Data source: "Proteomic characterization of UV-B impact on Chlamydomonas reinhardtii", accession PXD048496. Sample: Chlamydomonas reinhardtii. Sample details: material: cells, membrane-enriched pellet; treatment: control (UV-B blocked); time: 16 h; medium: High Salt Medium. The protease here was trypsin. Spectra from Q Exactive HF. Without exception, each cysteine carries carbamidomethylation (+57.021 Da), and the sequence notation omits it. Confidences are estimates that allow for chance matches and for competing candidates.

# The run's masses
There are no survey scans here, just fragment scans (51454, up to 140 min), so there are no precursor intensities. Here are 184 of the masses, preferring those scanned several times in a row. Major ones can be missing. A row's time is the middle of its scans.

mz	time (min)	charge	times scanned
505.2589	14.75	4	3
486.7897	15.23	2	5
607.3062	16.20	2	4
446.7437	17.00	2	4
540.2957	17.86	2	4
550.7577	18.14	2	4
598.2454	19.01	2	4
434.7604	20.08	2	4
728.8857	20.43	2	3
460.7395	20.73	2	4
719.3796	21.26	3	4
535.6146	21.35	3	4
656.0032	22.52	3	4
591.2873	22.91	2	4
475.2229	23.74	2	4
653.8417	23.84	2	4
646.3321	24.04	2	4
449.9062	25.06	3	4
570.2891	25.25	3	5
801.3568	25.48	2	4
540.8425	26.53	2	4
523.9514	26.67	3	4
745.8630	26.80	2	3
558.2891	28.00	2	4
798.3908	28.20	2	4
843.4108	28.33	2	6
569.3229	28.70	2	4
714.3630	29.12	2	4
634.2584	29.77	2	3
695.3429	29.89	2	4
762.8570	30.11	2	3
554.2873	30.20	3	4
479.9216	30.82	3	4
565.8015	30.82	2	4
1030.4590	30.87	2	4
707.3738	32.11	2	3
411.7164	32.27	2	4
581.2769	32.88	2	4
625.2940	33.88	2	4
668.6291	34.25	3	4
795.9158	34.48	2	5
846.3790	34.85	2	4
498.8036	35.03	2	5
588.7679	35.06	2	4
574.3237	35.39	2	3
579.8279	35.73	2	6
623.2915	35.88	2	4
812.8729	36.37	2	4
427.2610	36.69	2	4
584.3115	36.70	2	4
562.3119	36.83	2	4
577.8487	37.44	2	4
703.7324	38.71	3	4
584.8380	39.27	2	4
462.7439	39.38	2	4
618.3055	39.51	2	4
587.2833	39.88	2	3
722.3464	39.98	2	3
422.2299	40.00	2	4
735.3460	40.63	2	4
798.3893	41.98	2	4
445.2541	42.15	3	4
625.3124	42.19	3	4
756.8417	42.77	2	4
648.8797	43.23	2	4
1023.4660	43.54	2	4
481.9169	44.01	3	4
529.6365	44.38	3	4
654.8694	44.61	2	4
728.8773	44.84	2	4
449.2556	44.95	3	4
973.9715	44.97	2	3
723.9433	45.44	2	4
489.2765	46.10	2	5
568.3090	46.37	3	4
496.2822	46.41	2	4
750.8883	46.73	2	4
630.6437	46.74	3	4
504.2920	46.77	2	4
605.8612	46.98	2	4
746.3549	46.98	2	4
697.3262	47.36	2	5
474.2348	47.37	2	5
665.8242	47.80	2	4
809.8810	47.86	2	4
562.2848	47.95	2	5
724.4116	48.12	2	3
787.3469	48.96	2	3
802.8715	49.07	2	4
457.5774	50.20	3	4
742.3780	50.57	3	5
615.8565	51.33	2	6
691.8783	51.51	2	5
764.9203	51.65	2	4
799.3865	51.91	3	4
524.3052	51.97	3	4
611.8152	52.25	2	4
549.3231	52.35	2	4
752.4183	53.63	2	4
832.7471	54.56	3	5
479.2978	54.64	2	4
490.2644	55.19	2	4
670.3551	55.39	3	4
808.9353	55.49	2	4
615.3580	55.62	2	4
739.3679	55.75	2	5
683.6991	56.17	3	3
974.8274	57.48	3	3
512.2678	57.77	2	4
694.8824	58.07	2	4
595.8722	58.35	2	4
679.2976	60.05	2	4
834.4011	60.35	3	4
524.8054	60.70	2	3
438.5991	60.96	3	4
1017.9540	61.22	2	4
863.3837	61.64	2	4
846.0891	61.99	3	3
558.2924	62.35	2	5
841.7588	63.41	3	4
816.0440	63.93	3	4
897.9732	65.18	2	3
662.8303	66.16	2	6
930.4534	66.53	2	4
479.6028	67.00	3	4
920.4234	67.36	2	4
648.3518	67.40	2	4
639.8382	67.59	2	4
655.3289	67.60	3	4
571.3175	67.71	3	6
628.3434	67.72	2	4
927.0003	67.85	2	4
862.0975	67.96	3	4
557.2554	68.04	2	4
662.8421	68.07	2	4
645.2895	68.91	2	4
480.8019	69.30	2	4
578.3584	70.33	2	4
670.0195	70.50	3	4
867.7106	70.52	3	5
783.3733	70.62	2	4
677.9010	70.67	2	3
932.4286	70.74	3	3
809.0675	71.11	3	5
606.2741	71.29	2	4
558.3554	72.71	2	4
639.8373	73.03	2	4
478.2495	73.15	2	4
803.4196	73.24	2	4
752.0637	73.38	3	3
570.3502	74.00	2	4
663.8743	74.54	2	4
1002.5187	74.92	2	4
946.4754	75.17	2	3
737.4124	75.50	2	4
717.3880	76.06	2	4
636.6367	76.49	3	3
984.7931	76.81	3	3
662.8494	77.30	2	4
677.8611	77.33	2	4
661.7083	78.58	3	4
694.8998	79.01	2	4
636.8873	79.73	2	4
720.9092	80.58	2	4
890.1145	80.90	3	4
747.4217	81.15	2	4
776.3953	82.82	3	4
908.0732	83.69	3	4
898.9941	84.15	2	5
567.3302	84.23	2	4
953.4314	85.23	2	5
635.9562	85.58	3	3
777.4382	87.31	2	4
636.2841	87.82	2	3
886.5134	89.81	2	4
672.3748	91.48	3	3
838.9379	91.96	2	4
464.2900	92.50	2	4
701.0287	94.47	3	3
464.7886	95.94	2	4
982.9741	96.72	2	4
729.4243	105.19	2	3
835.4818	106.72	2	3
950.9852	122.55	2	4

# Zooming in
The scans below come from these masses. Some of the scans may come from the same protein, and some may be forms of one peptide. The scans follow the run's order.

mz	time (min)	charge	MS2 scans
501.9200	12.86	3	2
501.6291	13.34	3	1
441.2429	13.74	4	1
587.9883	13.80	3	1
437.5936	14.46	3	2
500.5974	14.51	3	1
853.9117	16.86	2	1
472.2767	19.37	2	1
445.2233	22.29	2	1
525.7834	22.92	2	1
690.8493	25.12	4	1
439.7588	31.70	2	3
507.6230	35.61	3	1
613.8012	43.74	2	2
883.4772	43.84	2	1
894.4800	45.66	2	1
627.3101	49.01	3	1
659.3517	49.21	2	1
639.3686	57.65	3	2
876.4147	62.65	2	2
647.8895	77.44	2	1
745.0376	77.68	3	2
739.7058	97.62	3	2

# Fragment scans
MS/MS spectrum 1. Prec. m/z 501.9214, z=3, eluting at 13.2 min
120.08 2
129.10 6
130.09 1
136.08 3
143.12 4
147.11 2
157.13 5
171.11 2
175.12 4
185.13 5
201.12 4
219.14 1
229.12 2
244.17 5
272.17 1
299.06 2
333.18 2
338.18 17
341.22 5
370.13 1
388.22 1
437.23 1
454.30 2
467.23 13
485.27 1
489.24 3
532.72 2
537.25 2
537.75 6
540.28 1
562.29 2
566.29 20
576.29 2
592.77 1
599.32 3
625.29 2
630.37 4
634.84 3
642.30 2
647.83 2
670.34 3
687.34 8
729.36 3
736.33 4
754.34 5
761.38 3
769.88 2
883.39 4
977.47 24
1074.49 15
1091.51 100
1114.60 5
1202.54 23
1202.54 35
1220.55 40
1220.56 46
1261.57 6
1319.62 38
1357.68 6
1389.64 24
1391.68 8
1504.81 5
Putative IDs:
  IAVEND(-h2o)GEKVEYR | low, 50%
  IAVENDGE(-h2o)KVEYR | very low, 35%
  anything else | very low, 15%
Annotation under the best match: {"175.12": "y1 +R", "338.18": "y2 +Y", "467.23": "y3 +E", "566.29": "y4 +V", "977.47": "y8", "489.24": "y8++", "1091.51": "y9 +N", "1220.55": "y10 +E", "1319.62": "y11 +V", "185.13": "b2 +IA", "1074.49": "y9-NH3", "537.25": "y9-H2O++", "537.75": "y9-NH3++", "1202.54": "y10-H2O", "157.13": "a2", "143.12": "AV-CO internal", "171.11": "AV internal", "201.12": "VE-CO internal", "229.12": "VE internal", "136.08": "immonium Y"}

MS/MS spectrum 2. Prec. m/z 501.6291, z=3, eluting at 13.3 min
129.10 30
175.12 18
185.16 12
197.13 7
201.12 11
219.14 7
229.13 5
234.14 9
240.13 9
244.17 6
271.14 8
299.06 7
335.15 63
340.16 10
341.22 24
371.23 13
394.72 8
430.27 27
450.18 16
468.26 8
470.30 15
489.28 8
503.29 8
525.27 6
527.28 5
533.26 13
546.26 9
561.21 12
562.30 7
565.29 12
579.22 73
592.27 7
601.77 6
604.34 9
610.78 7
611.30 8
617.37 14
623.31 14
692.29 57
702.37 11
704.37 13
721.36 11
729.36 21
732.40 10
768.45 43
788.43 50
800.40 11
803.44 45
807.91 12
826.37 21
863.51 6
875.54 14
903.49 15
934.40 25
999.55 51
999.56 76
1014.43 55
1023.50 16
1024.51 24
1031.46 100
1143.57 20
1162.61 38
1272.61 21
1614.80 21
Putative IDs:
  VIKYPVADKNSLR | high, 99%
Annotation: {"175.12": "y1 +R", "489.28": "y4 +NSL", "617.37": "y5 +K", "732.40": "y6 +D", "803.44": "y7 +A", "999.56": "y9 +PV", "1162.61": "y10 +Y", "185.16": "a2"}

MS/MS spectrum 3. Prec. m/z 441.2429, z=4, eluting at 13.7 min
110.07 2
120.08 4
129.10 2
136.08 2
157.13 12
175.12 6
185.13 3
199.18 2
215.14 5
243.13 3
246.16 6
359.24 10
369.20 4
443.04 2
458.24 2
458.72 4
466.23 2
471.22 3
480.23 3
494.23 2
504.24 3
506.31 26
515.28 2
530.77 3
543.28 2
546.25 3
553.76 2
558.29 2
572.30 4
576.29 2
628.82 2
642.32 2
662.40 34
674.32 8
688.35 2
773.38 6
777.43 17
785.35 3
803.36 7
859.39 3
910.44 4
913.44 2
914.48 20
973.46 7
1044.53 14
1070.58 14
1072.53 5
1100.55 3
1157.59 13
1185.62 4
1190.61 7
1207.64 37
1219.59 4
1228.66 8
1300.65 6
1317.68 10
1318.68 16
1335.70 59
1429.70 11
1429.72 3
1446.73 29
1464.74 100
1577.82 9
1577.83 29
Putative IDs:
  AIIEQHRHDGVFIAR | high, 99%
Annotation: {"175.12": "y1 +R", "246.16": "y2 +A", "359.24": "y3 +I", "506.31": "y4 +F", "662.40": "y6 +GV", "777.43": "y7 +D", "914.48": "y8 +H", "1070.58": "y9 +R", "1207.64": "y10 +H", "1335.70": "y11 +Q", "1464.74": "y12 +E", "1577.83": "y13 +I", "185.13": "b2 +AI", "1100.55": "b9", "1157.59": "b10 +G", "628.82": "b11++ +V", "1190.61": "y10-NH3", "1317.68": "y11-H2O", "1318.68": "y11-NH3", "1446.73": "y12-H2O", "157.13": "a2", "215.14": "IE-CO internal", "243.13": "IE internal", "546.25": "HRHD internal", "110.07": "immonium H", "120.08": "immonium F"}

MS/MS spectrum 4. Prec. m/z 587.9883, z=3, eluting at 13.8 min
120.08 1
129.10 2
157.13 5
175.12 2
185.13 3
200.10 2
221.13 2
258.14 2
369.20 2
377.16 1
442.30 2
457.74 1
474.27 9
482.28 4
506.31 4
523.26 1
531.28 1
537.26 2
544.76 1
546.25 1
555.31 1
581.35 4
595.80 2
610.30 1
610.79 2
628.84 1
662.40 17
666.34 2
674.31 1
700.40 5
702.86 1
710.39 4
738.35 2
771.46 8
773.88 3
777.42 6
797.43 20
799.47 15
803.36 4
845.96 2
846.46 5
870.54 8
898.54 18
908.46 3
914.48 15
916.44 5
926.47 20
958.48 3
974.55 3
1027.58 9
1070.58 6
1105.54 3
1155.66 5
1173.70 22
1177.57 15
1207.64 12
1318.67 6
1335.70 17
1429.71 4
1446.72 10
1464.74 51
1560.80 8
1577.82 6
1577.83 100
Same neutral mass as scan 3, at another charge and at about the same time. Shared peaks include that scan's y6, y7, y8, y9, y10, y11, y12 and y13.
Putative IDs:
  AIIEQHRHDGVFIAR | high, 99%
Annotation: {"175.12": "y1 +R", "506.31": "y4 +FIA", "662.40": "y6 +GV", "777.42": "y7 +D", "914.48": "y8 +H", "1070.58": "y9 +R", "1207.64": "y10 +H", "1335.70": "y11 +Q", "1464.74": "y12 +E", "1577.83": "y13 +I", "845.96": "y14++ +I", "185.13": "b2 +AI", "555.31": "b5 +IEQ", "1318.67": "y11-NH3", "1446.72": "y12-H2O", "1560.80": "y13-NH3", "157.13": "a2", "546.25": "HRHD internal", "120.08": "immonium F"}

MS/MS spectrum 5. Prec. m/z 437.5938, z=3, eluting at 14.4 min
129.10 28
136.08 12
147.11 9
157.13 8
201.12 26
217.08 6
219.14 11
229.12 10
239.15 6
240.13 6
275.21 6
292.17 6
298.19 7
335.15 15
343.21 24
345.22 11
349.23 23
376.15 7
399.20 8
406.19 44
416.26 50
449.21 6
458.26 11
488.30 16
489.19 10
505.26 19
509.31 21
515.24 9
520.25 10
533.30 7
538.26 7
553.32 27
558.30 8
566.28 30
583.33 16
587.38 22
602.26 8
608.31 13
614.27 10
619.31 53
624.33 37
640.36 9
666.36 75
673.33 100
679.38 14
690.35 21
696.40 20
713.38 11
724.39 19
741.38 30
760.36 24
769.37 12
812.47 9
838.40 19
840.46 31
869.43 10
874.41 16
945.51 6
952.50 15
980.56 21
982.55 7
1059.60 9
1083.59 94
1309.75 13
Putative IDs:
  (pyro)-QKKEQVVEVLK | fairly high, 90%
Annotation: {"147.11": "y1 +K", "488.30": "y4 +EVL", "587.38": "y5 +V", "240.13": "b2 +(pyro)-QK", "724.39": "b6", "952.50": "b8 +VE", "129.10": "y1-H2O", "608.31": "b5-NH3", "696.40": "a6"}

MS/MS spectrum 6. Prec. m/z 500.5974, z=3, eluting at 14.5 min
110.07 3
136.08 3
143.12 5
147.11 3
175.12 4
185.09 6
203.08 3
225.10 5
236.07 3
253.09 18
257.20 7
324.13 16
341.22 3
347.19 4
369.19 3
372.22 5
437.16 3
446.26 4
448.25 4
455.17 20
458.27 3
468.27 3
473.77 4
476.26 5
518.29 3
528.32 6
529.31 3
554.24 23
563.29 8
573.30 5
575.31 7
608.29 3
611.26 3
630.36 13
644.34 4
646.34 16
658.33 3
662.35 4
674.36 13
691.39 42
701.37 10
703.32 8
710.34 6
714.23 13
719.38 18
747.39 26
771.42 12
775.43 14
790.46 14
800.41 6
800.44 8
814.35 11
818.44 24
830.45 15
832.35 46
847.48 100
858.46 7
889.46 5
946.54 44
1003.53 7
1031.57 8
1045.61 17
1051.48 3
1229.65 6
Putative IDs:
  DHAMVVGVYRPAGK | high, 99%
Annotation: {"147.11": "y1 +K", "372.22": "y4 +PAG", "528.32": "y5 +R", "691.39": "y6 +Y", "790.46": "y7 +V", "847.48": "y8 +G", "946.54": "y9 +V", "473.77": "y9++", "1045.61": "y10 +V", "253.09": "b2 +DH", "324.13": "b3 +A", "455.17": "b4 +M", "554.24": "b5 +V", "710.34": "b7 +VG", "674.36": "y6-NH3", "830.45": "y8-NH3", "437.16": "b4-H2O", "225.10": "a2", "203.08": "AM internal", "476.26": "GVYR internal", "110.07": "immonium H", "136.08": "immonium Y"}

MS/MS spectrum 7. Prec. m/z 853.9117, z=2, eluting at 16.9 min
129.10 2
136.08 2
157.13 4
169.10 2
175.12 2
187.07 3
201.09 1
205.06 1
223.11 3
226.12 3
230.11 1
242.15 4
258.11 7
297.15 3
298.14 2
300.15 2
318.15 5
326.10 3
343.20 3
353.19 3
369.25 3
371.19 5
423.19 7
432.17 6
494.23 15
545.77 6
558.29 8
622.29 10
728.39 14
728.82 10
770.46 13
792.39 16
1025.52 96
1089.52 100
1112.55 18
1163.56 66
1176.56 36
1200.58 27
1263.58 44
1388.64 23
Putative IDs:
  VAAASMSSSGGSGAAAAPTR | low, 50%
  anything else | low, 50%
Annotation: {"175.12": "y1 +R", "1089.52": "y13", "1176.56": "y14 +S", "242.15": "b3 +VAA", "1263.58": "b16", "230.11": "AAS internal"}
Likely co-fragmented peptide: ALGEASSPAEGLQAM(ox)EK/2 at m/z 852.91, with b4 371.19, y3 423.19, y4 494.23, y5 622.29, y7 792.39

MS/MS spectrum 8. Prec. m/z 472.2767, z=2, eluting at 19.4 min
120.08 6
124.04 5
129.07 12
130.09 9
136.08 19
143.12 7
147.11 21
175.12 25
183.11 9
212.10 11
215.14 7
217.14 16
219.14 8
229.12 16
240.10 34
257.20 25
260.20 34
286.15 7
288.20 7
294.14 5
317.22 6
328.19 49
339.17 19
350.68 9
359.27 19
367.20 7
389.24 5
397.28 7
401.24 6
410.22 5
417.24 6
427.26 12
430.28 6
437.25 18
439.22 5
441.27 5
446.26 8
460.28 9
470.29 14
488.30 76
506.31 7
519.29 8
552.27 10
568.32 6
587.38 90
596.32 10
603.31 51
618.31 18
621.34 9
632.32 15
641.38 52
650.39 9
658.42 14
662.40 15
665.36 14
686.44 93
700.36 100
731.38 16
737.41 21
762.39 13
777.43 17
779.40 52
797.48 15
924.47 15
Relative to scan 5, this peptide measures about 367.22 Da lighter. Recurring here: scan 5's y1, y4 and y5.
Putative IDs:
  EQVVEVLK | high, 99%
Annotation: {"147.11": "y1 +K", "260.20": "y2 +L", "359.27": "y3 +V", "488.30": "y4 +E", "587.38": "y5 +V", "686.44": "y6 +V", "130.09": "y1-NH3", "470.29": "y4-H2O", "797.48": "y7-NH3", "240.10": "b2-H2O", "339.17": "b3-H2O", "439.22": "b4-NH3", "328.19": "VVE internal", "427.26": "VVEV internal", "441.27": "VEVL internal"}

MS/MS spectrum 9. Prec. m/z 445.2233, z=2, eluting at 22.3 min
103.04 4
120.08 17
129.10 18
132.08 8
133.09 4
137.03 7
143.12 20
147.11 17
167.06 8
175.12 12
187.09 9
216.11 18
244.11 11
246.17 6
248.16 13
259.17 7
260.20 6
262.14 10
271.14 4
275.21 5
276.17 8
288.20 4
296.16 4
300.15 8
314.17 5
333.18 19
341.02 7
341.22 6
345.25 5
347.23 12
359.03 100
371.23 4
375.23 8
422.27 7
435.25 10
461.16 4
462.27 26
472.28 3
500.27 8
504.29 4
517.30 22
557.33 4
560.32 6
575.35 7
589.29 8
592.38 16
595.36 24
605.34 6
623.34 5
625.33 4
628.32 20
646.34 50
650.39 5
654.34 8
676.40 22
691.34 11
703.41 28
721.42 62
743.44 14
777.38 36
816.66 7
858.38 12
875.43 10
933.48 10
Putative IDs:
  GWEALADK | high, 99%
Annotation: {"147.11": "y1 +K", "262.14": "y2 +D", "333.18": "y3 +A", "517.30": "y5 +AL", "646.34": "y6 +E", "244.11": "b2 +GW", "129.10": "y1-H2O", "500.27": "y5-NH3", "628.32": "y6-H2O", "216.11": "a2", "296.16": "EAL-H2O internal", "300.15": "LAD internal", "314.17": "EAL internal"}

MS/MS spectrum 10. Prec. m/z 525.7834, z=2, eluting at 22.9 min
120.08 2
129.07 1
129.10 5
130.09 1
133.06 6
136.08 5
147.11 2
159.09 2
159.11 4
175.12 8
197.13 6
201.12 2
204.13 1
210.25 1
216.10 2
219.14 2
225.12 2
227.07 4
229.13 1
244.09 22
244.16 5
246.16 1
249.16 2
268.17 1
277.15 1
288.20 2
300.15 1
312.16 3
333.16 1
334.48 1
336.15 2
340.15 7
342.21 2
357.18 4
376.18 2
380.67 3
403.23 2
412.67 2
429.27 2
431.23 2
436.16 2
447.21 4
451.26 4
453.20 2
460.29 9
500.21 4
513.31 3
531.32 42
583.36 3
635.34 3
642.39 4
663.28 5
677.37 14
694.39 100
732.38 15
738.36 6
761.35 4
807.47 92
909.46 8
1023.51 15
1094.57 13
Putative IDs:
  DQLYATIAR | high, 99%
Annotation: {"175.12": "y1 +R", "246.16": "y2 +A", "460.29": "y4 +TI", "531.32": "y5 +A", "694.39": "y6 +Y", "807.47": "y7 +L", "244.09": "b2 +DQ", "357.18": "b3 +L", "229.13": "y2-NH3", "342.21": "y3-NH3", "677.37": "y6-NH3", "227.07": "b2-NH3", "340.15": "b3-NH3", "216.10": "a2", "249.16": "LY-CO internal", "277.15": "LY internal", "336.15": "YAT internal", "136.08": "immonium Y"}

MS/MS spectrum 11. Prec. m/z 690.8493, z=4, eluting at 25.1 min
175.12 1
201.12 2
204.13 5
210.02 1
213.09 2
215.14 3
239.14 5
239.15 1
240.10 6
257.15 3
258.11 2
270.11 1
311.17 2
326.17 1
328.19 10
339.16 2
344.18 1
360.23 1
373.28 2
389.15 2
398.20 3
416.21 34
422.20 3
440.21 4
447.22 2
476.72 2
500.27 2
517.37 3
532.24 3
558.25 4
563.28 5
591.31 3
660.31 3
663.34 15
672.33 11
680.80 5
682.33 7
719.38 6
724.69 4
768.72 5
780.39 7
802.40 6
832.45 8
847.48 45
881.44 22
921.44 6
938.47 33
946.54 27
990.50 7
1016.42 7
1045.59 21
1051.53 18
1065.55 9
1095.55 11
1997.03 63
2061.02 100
Putative IDs:
  EQVTLEPYERDHAM(ox)VVGVYRPAGK | fairly high, 90%
Annotation: {"204.13": "y2 +GK", "847.48": "y8", "946.54": "y9 +V", "2061.02": "y18", "1095.55": "y19++ +E", "258.11": "b2 +EQ", "1997.03": "y18-CH4SO", "240.10": "b2-H2O", "339.16": "b3-H2O", "440.21": "b4-H2O", "682.33": "b6-H2O"}

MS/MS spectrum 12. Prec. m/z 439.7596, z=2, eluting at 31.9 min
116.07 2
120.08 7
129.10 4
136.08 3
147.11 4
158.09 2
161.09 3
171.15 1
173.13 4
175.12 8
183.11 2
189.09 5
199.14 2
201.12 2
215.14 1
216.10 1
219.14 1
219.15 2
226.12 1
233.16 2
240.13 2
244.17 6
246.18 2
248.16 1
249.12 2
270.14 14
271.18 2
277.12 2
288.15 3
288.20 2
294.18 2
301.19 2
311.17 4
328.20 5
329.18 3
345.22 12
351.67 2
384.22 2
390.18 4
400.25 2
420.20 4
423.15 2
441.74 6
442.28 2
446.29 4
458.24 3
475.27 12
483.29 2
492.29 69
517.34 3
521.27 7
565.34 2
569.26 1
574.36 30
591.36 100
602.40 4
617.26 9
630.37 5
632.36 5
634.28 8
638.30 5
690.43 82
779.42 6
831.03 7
Putative IDs:
  STVVFGLR | high, 99%
Annotation: {"175.12": "y1 +R", "288.20": "y2 +L", "345.22": "y3 +G", "492.29": "y4 +F", "591.36": "y5 +V", "690.43": "y6 +V", "189.09": "b2 +ST", "288.15": "b3 +V", "158.09": "y1-NH3", "271.18": "y2-NH3", "328.20": "y3-NH3", "475.27": "y4-NH3", "270.14": "b3-H2O", "161.09": "a2", "171.15": "VV-CO internal", "173.13": "TV-CO internal", "183.11": "TV-H2O internal", "199.14": "VV internal", "201.12": "TV internal", "120.08": "immonium F"}

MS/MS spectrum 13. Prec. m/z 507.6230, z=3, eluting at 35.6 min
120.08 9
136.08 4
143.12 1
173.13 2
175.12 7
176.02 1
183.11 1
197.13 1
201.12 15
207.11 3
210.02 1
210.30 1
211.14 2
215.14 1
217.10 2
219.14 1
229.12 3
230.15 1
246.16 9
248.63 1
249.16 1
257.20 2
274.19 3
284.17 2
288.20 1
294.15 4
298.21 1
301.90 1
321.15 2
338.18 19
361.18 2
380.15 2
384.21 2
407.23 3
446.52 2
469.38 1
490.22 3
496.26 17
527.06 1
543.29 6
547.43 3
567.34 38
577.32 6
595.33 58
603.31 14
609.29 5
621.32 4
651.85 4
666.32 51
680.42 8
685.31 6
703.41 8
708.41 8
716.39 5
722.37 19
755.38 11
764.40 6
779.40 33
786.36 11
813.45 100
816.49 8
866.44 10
Putative IDs:
  QRPNVIPIIEDAR | high, 99%
Annotation: {"175.12": "y1 +R", "246.16": "y2 +A", "361.18": "y3 +D", "490.22": "y4 +E", "603.31": "y5 +I", "716.39": "y6 +I", "813.45": "y7 +P", "407.23": "y7++", "496.26": "b4", "248.63": "b4++", "595.33": "b5 +V", "708.41": "b6 +I", "577.32": "b5-H2O", "567.34": "a5", "680.42": "a6", "211.14": "IP internal"}

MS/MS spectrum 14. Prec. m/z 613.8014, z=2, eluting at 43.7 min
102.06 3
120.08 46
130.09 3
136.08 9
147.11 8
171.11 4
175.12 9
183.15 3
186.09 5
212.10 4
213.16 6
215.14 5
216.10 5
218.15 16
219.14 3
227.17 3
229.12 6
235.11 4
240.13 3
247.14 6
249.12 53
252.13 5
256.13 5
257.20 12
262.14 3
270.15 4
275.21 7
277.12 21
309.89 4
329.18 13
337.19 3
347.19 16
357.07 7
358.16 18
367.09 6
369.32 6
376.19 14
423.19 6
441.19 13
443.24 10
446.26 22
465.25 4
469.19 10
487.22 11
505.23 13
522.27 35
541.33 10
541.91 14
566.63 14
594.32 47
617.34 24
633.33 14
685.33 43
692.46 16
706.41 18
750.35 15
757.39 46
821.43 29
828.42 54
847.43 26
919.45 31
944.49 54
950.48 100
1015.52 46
Putative IDs:
  FEEDLFVEAK | high, 99%
Annotation: {"147.11": "y1 +K", "218.15": "y2 +A", "347.19": "y3 +E", "446.26": "y4 +V", "706.41": "y6 +LF", "950.48": "y8 +ED", "277.12": "b2 +FE", "130.09": "y1-NH3", "329.18": "y3-H2O", "249.12": "a2", "358.16": "EDL internal", "376.19": "DLF internal", "505.23": "EDLF internal", "102.06": "immonium E", "120.08": "immonium F"}

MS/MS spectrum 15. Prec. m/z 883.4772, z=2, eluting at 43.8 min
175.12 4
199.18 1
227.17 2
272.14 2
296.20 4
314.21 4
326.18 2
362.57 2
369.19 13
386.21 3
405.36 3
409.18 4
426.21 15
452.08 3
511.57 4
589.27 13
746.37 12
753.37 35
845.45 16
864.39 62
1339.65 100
Putative IDs:
  ILSLPAGPGDVSAPATSGR | fairly high, 90%
Annotation: {"175.12": "y1 +R", "746.37": "y8", "845.45": "y9 +V", "1339.65": "y15", "227.17": "b2 +IL", "314.21": "b3 +S", "296.20": "b3-H2O", "199.18": "a2"}

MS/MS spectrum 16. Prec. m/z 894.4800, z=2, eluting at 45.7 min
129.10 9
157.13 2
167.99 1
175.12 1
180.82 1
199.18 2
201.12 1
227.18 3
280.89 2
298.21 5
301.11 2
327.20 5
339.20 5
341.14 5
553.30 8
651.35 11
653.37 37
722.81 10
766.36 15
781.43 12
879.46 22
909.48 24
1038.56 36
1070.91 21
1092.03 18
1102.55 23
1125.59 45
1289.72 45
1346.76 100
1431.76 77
Putative IDs:
  DLKPENVLIDGQGYVK | fairly high, 90%
Annotation: {"651.35": "y6", "766.36": "y7 +D", "879.46": "y8 +I", "1431.76": "y13", "129.10": "y1-H2O", "339.20": "b3-H2O", "201.12": "a2", "327.20": "NVL internal", "553.30": "PENVL internal"}
Likely co-fragmented peptide: AILAAGPLAVQQPPAAAAR/2 at m/z 893.52, with y1 175.12, b3 298.21, y8 781.43, y9 909.48, y14 1346.76

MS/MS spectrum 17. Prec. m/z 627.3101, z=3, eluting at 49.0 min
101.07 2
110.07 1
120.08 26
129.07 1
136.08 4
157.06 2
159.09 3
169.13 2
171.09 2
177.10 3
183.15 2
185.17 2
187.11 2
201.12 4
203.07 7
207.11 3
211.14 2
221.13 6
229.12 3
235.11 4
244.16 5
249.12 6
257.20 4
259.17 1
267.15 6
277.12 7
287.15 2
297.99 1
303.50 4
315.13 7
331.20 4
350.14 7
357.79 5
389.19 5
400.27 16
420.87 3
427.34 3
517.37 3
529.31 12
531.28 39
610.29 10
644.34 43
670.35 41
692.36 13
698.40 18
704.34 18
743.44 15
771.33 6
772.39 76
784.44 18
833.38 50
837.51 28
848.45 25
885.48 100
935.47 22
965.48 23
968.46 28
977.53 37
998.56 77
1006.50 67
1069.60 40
Putative IDs:
  SDFFGEQALLQDEPRK | high, 99%
Annotation: {"400.27": "y3 +PRK", "529.31": "y4 +E", "644.34": "y5 +D", "772.39": "y6 +Q", "885.48": "y7 +L", "998.56": "y8 +L", "1069.60": "y9 +A", "692.36": "y12++ +GEQ", "203.07": "b2 +SD", "350.14": "b3 +F", "315.13": "GEQ internal", "101.07": "immonium Q", "120.08": "immonium F"}

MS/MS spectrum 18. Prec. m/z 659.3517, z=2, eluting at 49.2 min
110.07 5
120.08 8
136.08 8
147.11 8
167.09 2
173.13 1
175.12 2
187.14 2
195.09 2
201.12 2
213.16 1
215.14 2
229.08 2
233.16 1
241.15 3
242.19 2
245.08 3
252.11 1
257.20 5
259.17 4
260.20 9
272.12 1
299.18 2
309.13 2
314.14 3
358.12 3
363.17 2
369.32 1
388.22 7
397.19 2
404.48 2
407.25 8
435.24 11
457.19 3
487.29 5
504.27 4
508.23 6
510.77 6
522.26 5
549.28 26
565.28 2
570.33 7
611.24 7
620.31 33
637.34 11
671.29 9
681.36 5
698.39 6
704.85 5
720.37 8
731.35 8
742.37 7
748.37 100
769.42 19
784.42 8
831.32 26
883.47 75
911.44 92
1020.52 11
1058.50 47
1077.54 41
Putative IDs:
  (fo)-IVGHNAQYFLK | fairly high, 90%
Annotation: {"147.11": "y1 +K", "260.20": "y2 +L", "570.33": "y4 +YF", "698.39": "y5 +Q", "769.42": "y6 +A", "883.47": "y7 +N", "1020.52": "y8 +H", "510.77": "y8++", "1077.54": "y9 +G", "241.15": "b2 +(fo)-IV", "435.24": "b4 +GH", "549.28": "b5 +N", "620.31": "b6 +A", "748.37": "b7 +Q", "911.44": "b8 +Y", "1058.50": "b9 +F", "242.19": "y2-H2O", "681.36": "y5-NH3", "731.35": "b7-NH3", "213.16": "a2", "720.37": "a7", "167.09": "GH-CO internal", "195.09": "GH internal", "252.11": "HN internal", "309.13": "GHN internal", "314.14": "NAQ internal", "363.17": "AQY internal", "110.07": "immonium H", "120.08": "immonium F", "136.08": "immonium Y"}

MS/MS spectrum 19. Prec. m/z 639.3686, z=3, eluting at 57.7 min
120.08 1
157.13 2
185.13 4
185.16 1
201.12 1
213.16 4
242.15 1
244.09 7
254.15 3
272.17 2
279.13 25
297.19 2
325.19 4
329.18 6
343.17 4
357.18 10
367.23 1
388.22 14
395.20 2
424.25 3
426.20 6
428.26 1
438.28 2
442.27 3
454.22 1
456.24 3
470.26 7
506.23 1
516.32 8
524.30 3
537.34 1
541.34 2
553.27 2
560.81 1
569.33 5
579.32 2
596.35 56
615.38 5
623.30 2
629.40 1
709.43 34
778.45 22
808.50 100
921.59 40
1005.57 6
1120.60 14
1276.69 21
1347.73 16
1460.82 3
Putative IDs:
  LAASILAGVDNIYVKPGSK | high, 99%
Annotation: {"388.22": "y4", "516.32": "y5 +K", "615.38": "y6 +V", "778.45": "y7 +Y", "1005.57": "y9 +NI", "1120.60": "y10 +D", "560.81": "y10++", "1276.69": "y12 +GV", "1347.73": "y13 +A", "1460.82": "y14 +L", "185.13": "b2 +LA", "325.19": "b4-H2O", "157.13": "a2", "242.15": "LAG internal", "506.23": "DNIY internal"}
Likely co-fragmented peptide: GADLIVIPAGVPR/2 at m/z 639.38, with b3 244.09, b4 357.18, b5 470.26, b6 569.33, y6 596.35, y7 709.43, y8 808.50, y9 921.59

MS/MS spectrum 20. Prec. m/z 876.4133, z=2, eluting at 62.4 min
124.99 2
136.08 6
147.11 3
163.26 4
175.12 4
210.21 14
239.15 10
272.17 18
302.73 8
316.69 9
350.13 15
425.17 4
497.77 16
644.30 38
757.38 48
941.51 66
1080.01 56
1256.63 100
Relative to scan 17, this peptide measures about 128.10 Da lighter. Shared peaks include that scan's b3. Moved by the same mass: that scan's y3 to 272.17 (y2 here), y6 to 644.30 (y5 here), y7 to 757.38 (y6 here), y9 to 941.51 (y8 here).
Putative IDs:
  SDFFGEQALLQDEPR | fairly high, 90%
Annotation: {"175.12": "y1 +R", "272.17": "y2 +P", "644.30": "y5 +QDE", "757.38": "y6 +L", "941.51": "y8 +AL", "350.13": "b3 +SDF"}

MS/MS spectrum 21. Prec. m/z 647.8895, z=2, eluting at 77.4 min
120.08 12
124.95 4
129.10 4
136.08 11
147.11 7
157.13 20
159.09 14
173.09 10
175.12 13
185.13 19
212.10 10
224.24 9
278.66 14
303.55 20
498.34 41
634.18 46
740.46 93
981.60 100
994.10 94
Putative IDs:
  ALEAGILEPLLR | fairly high, 90%
Annotation: {"175.12": "y1 +R", "498.34": "y4 +PLL", "740.46": "y6 +LE", "981.60": "y9 +AGI", "185.13": "b2 +AL", "157.13": "a2"}

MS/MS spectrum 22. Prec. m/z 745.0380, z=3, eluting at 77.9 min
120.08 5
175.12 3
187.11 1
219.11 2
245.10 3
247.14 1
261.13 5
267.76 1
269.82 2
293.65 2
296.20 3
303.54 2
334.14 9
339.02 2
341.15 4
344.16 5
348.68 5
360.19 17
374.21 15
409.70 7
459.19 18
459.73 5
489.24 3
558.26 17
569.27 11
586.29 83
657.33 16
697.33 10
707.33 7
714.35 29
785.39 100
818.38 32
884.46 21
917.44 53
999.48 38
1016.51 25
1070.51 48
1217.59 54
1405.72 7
Putative IDs:
  M(ox)LVPM(ox)VDVVFADVAQPDQAR | high, 99%
Annotation: {"175.12": "y1 +R", "374.21": "y3 +QA", "489.24": "y4 +D", "586.29": "y5 +P", "293.65": "y5++", "714.35": "y6 +Q", "785.39": "y7 +A", "884.46": "y8 +V", "999.48": "y9 +D", "1070.51": "y10 +A", "1217.59": "y11 +F", "261.13": "b2 +M(ox)L", "360.19": "b3 +V", "818.38": "b7", "917.44": "b8 +V", "1016.51": "b9 +V", "569.27": "y5-NH3", "697.33": "y6-NH3", "348.68": "y6-H2O++", "296.20": "b3-CH4SO", "219.11": "FA internal", "245.10": "PM(ox) internal", "247.14": "VF internal", "334.14": "FAD internal", "341.15": "QPD internal", "344.16": "VPM(ox) internal", "459.19": "PM(ox)VD internal", "558.26": "PM(ox)VDV internal", "657.33": "PM(ox)VDVV internal", "120.08": "immonium F"}

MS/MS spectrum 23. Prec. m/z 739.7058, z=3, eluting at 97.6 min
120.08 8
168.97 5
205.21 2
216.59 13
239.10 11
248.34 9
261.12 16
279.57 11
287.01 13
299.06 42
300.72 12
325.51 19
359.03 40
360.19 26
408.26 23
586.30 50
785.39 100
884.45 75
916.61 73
Compared with scan 22, this peptide measures about 16.00 Da lighter. Recurring here: scan 22's b2, b3, y5, y7 and y8.
Putative IDs:
  M(ox)LVPMVDVVFADVAQPDQAR | fairly high, 90%
Annotation: {"586.30": "y5", "785.39": "y7 +AQ", "884.45": "y8 +V", "261.12": "b2 +M(ox)L", "360.19": "b3 +V", "120.08": "immonium F"}

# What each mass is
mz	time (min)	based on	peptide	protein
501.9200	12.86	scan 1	IAVEND(-h2o)GEKVEYR (site uncertain)	rRNA 2'-O-methyltransferase fibrillarin (A8IA86)
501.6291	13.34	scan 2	VIKYPVADKNSLR	cGMP-dependent protein kinase (A8JDQ7)
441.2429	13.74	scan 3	AIIEQHRHDGVFIAR	rRNA 2'-O-methyltransferase fibrillarin (A8IA86)
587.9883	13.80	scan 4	AIIEQHRHDGVFIAR	rRNA 2'-O-methyltransferase fibrillarin (A8IA86)
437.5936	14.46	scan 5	(pyro)-QKKEQVVEVLK	Uncharacterized protein (A8HVP7)
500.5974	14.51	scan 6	DHAMVVGVYRPAGK	rRNA 2'-O-methyltransferase fibrillarin (A8IA86)
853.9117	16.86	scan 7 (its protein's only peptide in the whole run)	VAAASMSSSGGSGAAAAPTR (only a guess)	Uncharacterized protein (A0A2K3D0F3), if the peptide is right (rests on one peptide)
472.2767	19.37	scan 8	EQVVEVLK	Uncharacterized protein (A8HVP7)
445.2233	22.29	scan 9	GWEALADK	Uncharacterized protein (A8HVP7)
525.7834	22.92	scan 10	DQLYATIAR	Uncharacterized protein (A8HVP7)
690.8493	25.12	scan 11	EQVTLEPYERDHAM(ox)VVGVYRPAGK	rRNA 2'-O-methyltransferase fibrillarin (A8IA86)
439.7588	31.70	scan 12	STVVFGLR	Uncharacterized protein (A8HVP7)
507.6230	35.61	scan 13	QRPNVIPIIEDAR	rRNA 2'-O-methyltransferase fibrillarin (A8IA86)
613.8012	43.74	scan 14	FEEDLFVEAK	Uncharacterized protein (A8HVP7)
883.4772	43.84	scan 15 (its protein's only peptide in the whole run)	ILSLPAGPGDVSAPATSGR	Suppressor of forked domain-containing protein (A0A2K3D2X4) (rests on one peptide)
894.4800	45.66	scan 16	DLKPENVLIDGQGYVK	cGMP-dependent protein kinase (A8JDQ7)
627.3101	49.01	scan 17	SDFFGEQALLQDEPRK	cGMP-dependent protein kinase (A8JDQ7)
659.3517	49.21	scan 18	(fo)-IVGHNAQYFLK	rRNA 2'-O-methyltransferase fibrillarin (A8IA86)
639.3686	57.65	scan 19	LAASILAGVDNIYVKPGSK	rRNA 2'-O-methyltransferase fibrillarin (A8IA86)
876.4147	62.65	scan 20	SDFFGEQALLQDEPR	cGMP-dependent protein kinase (A8JDQ7)
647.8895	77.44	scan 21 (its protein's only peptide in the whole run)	ALEAGILEPLLR	Uncharacterized protein (A8IDF2) (rests on one peptide)
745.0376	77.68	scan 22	M(ox)LVPM(ox)VDVVFADVAQPDQAR	rRNA 2'-O-methyltransferase fibrillarin (A8IA86)
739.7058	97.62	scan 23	M(ox)LVPMVDVVFADVAQPDQAR	rRNA 2'-O-methyltransferase fibrillarin (A8IA86)

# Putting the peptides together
- Scans 1, 3, 4, 6, 11, 13, 18, 19, 22 and 23: 8 peptides of rRNA 2'-O-methyltransferase fibrillarin (CHLRE_02g077300v5, A8IA86). These scans cover residues 80-94, 117-129, 138-156, 200-212, 219-249 and 289-312 of its 315 residues.
- Scans 2, 16, 17 and 20: 4 peptides of cGMP-dependent protein kinase (CHLRE_12g493250v5, A8JDQ7). These scans cover residues 256-271, 468-480 and 522-537 of its 720 residues.
- Scans 5, 8, 9, 10, 12 and 14: 6 peptides of Uncharacterized protein (CHLRE_06g272850v5, A8HVP7). These scans cover residues 39-49, 55-62, 101-108, 134-143 and 183-191 of its 235 residues.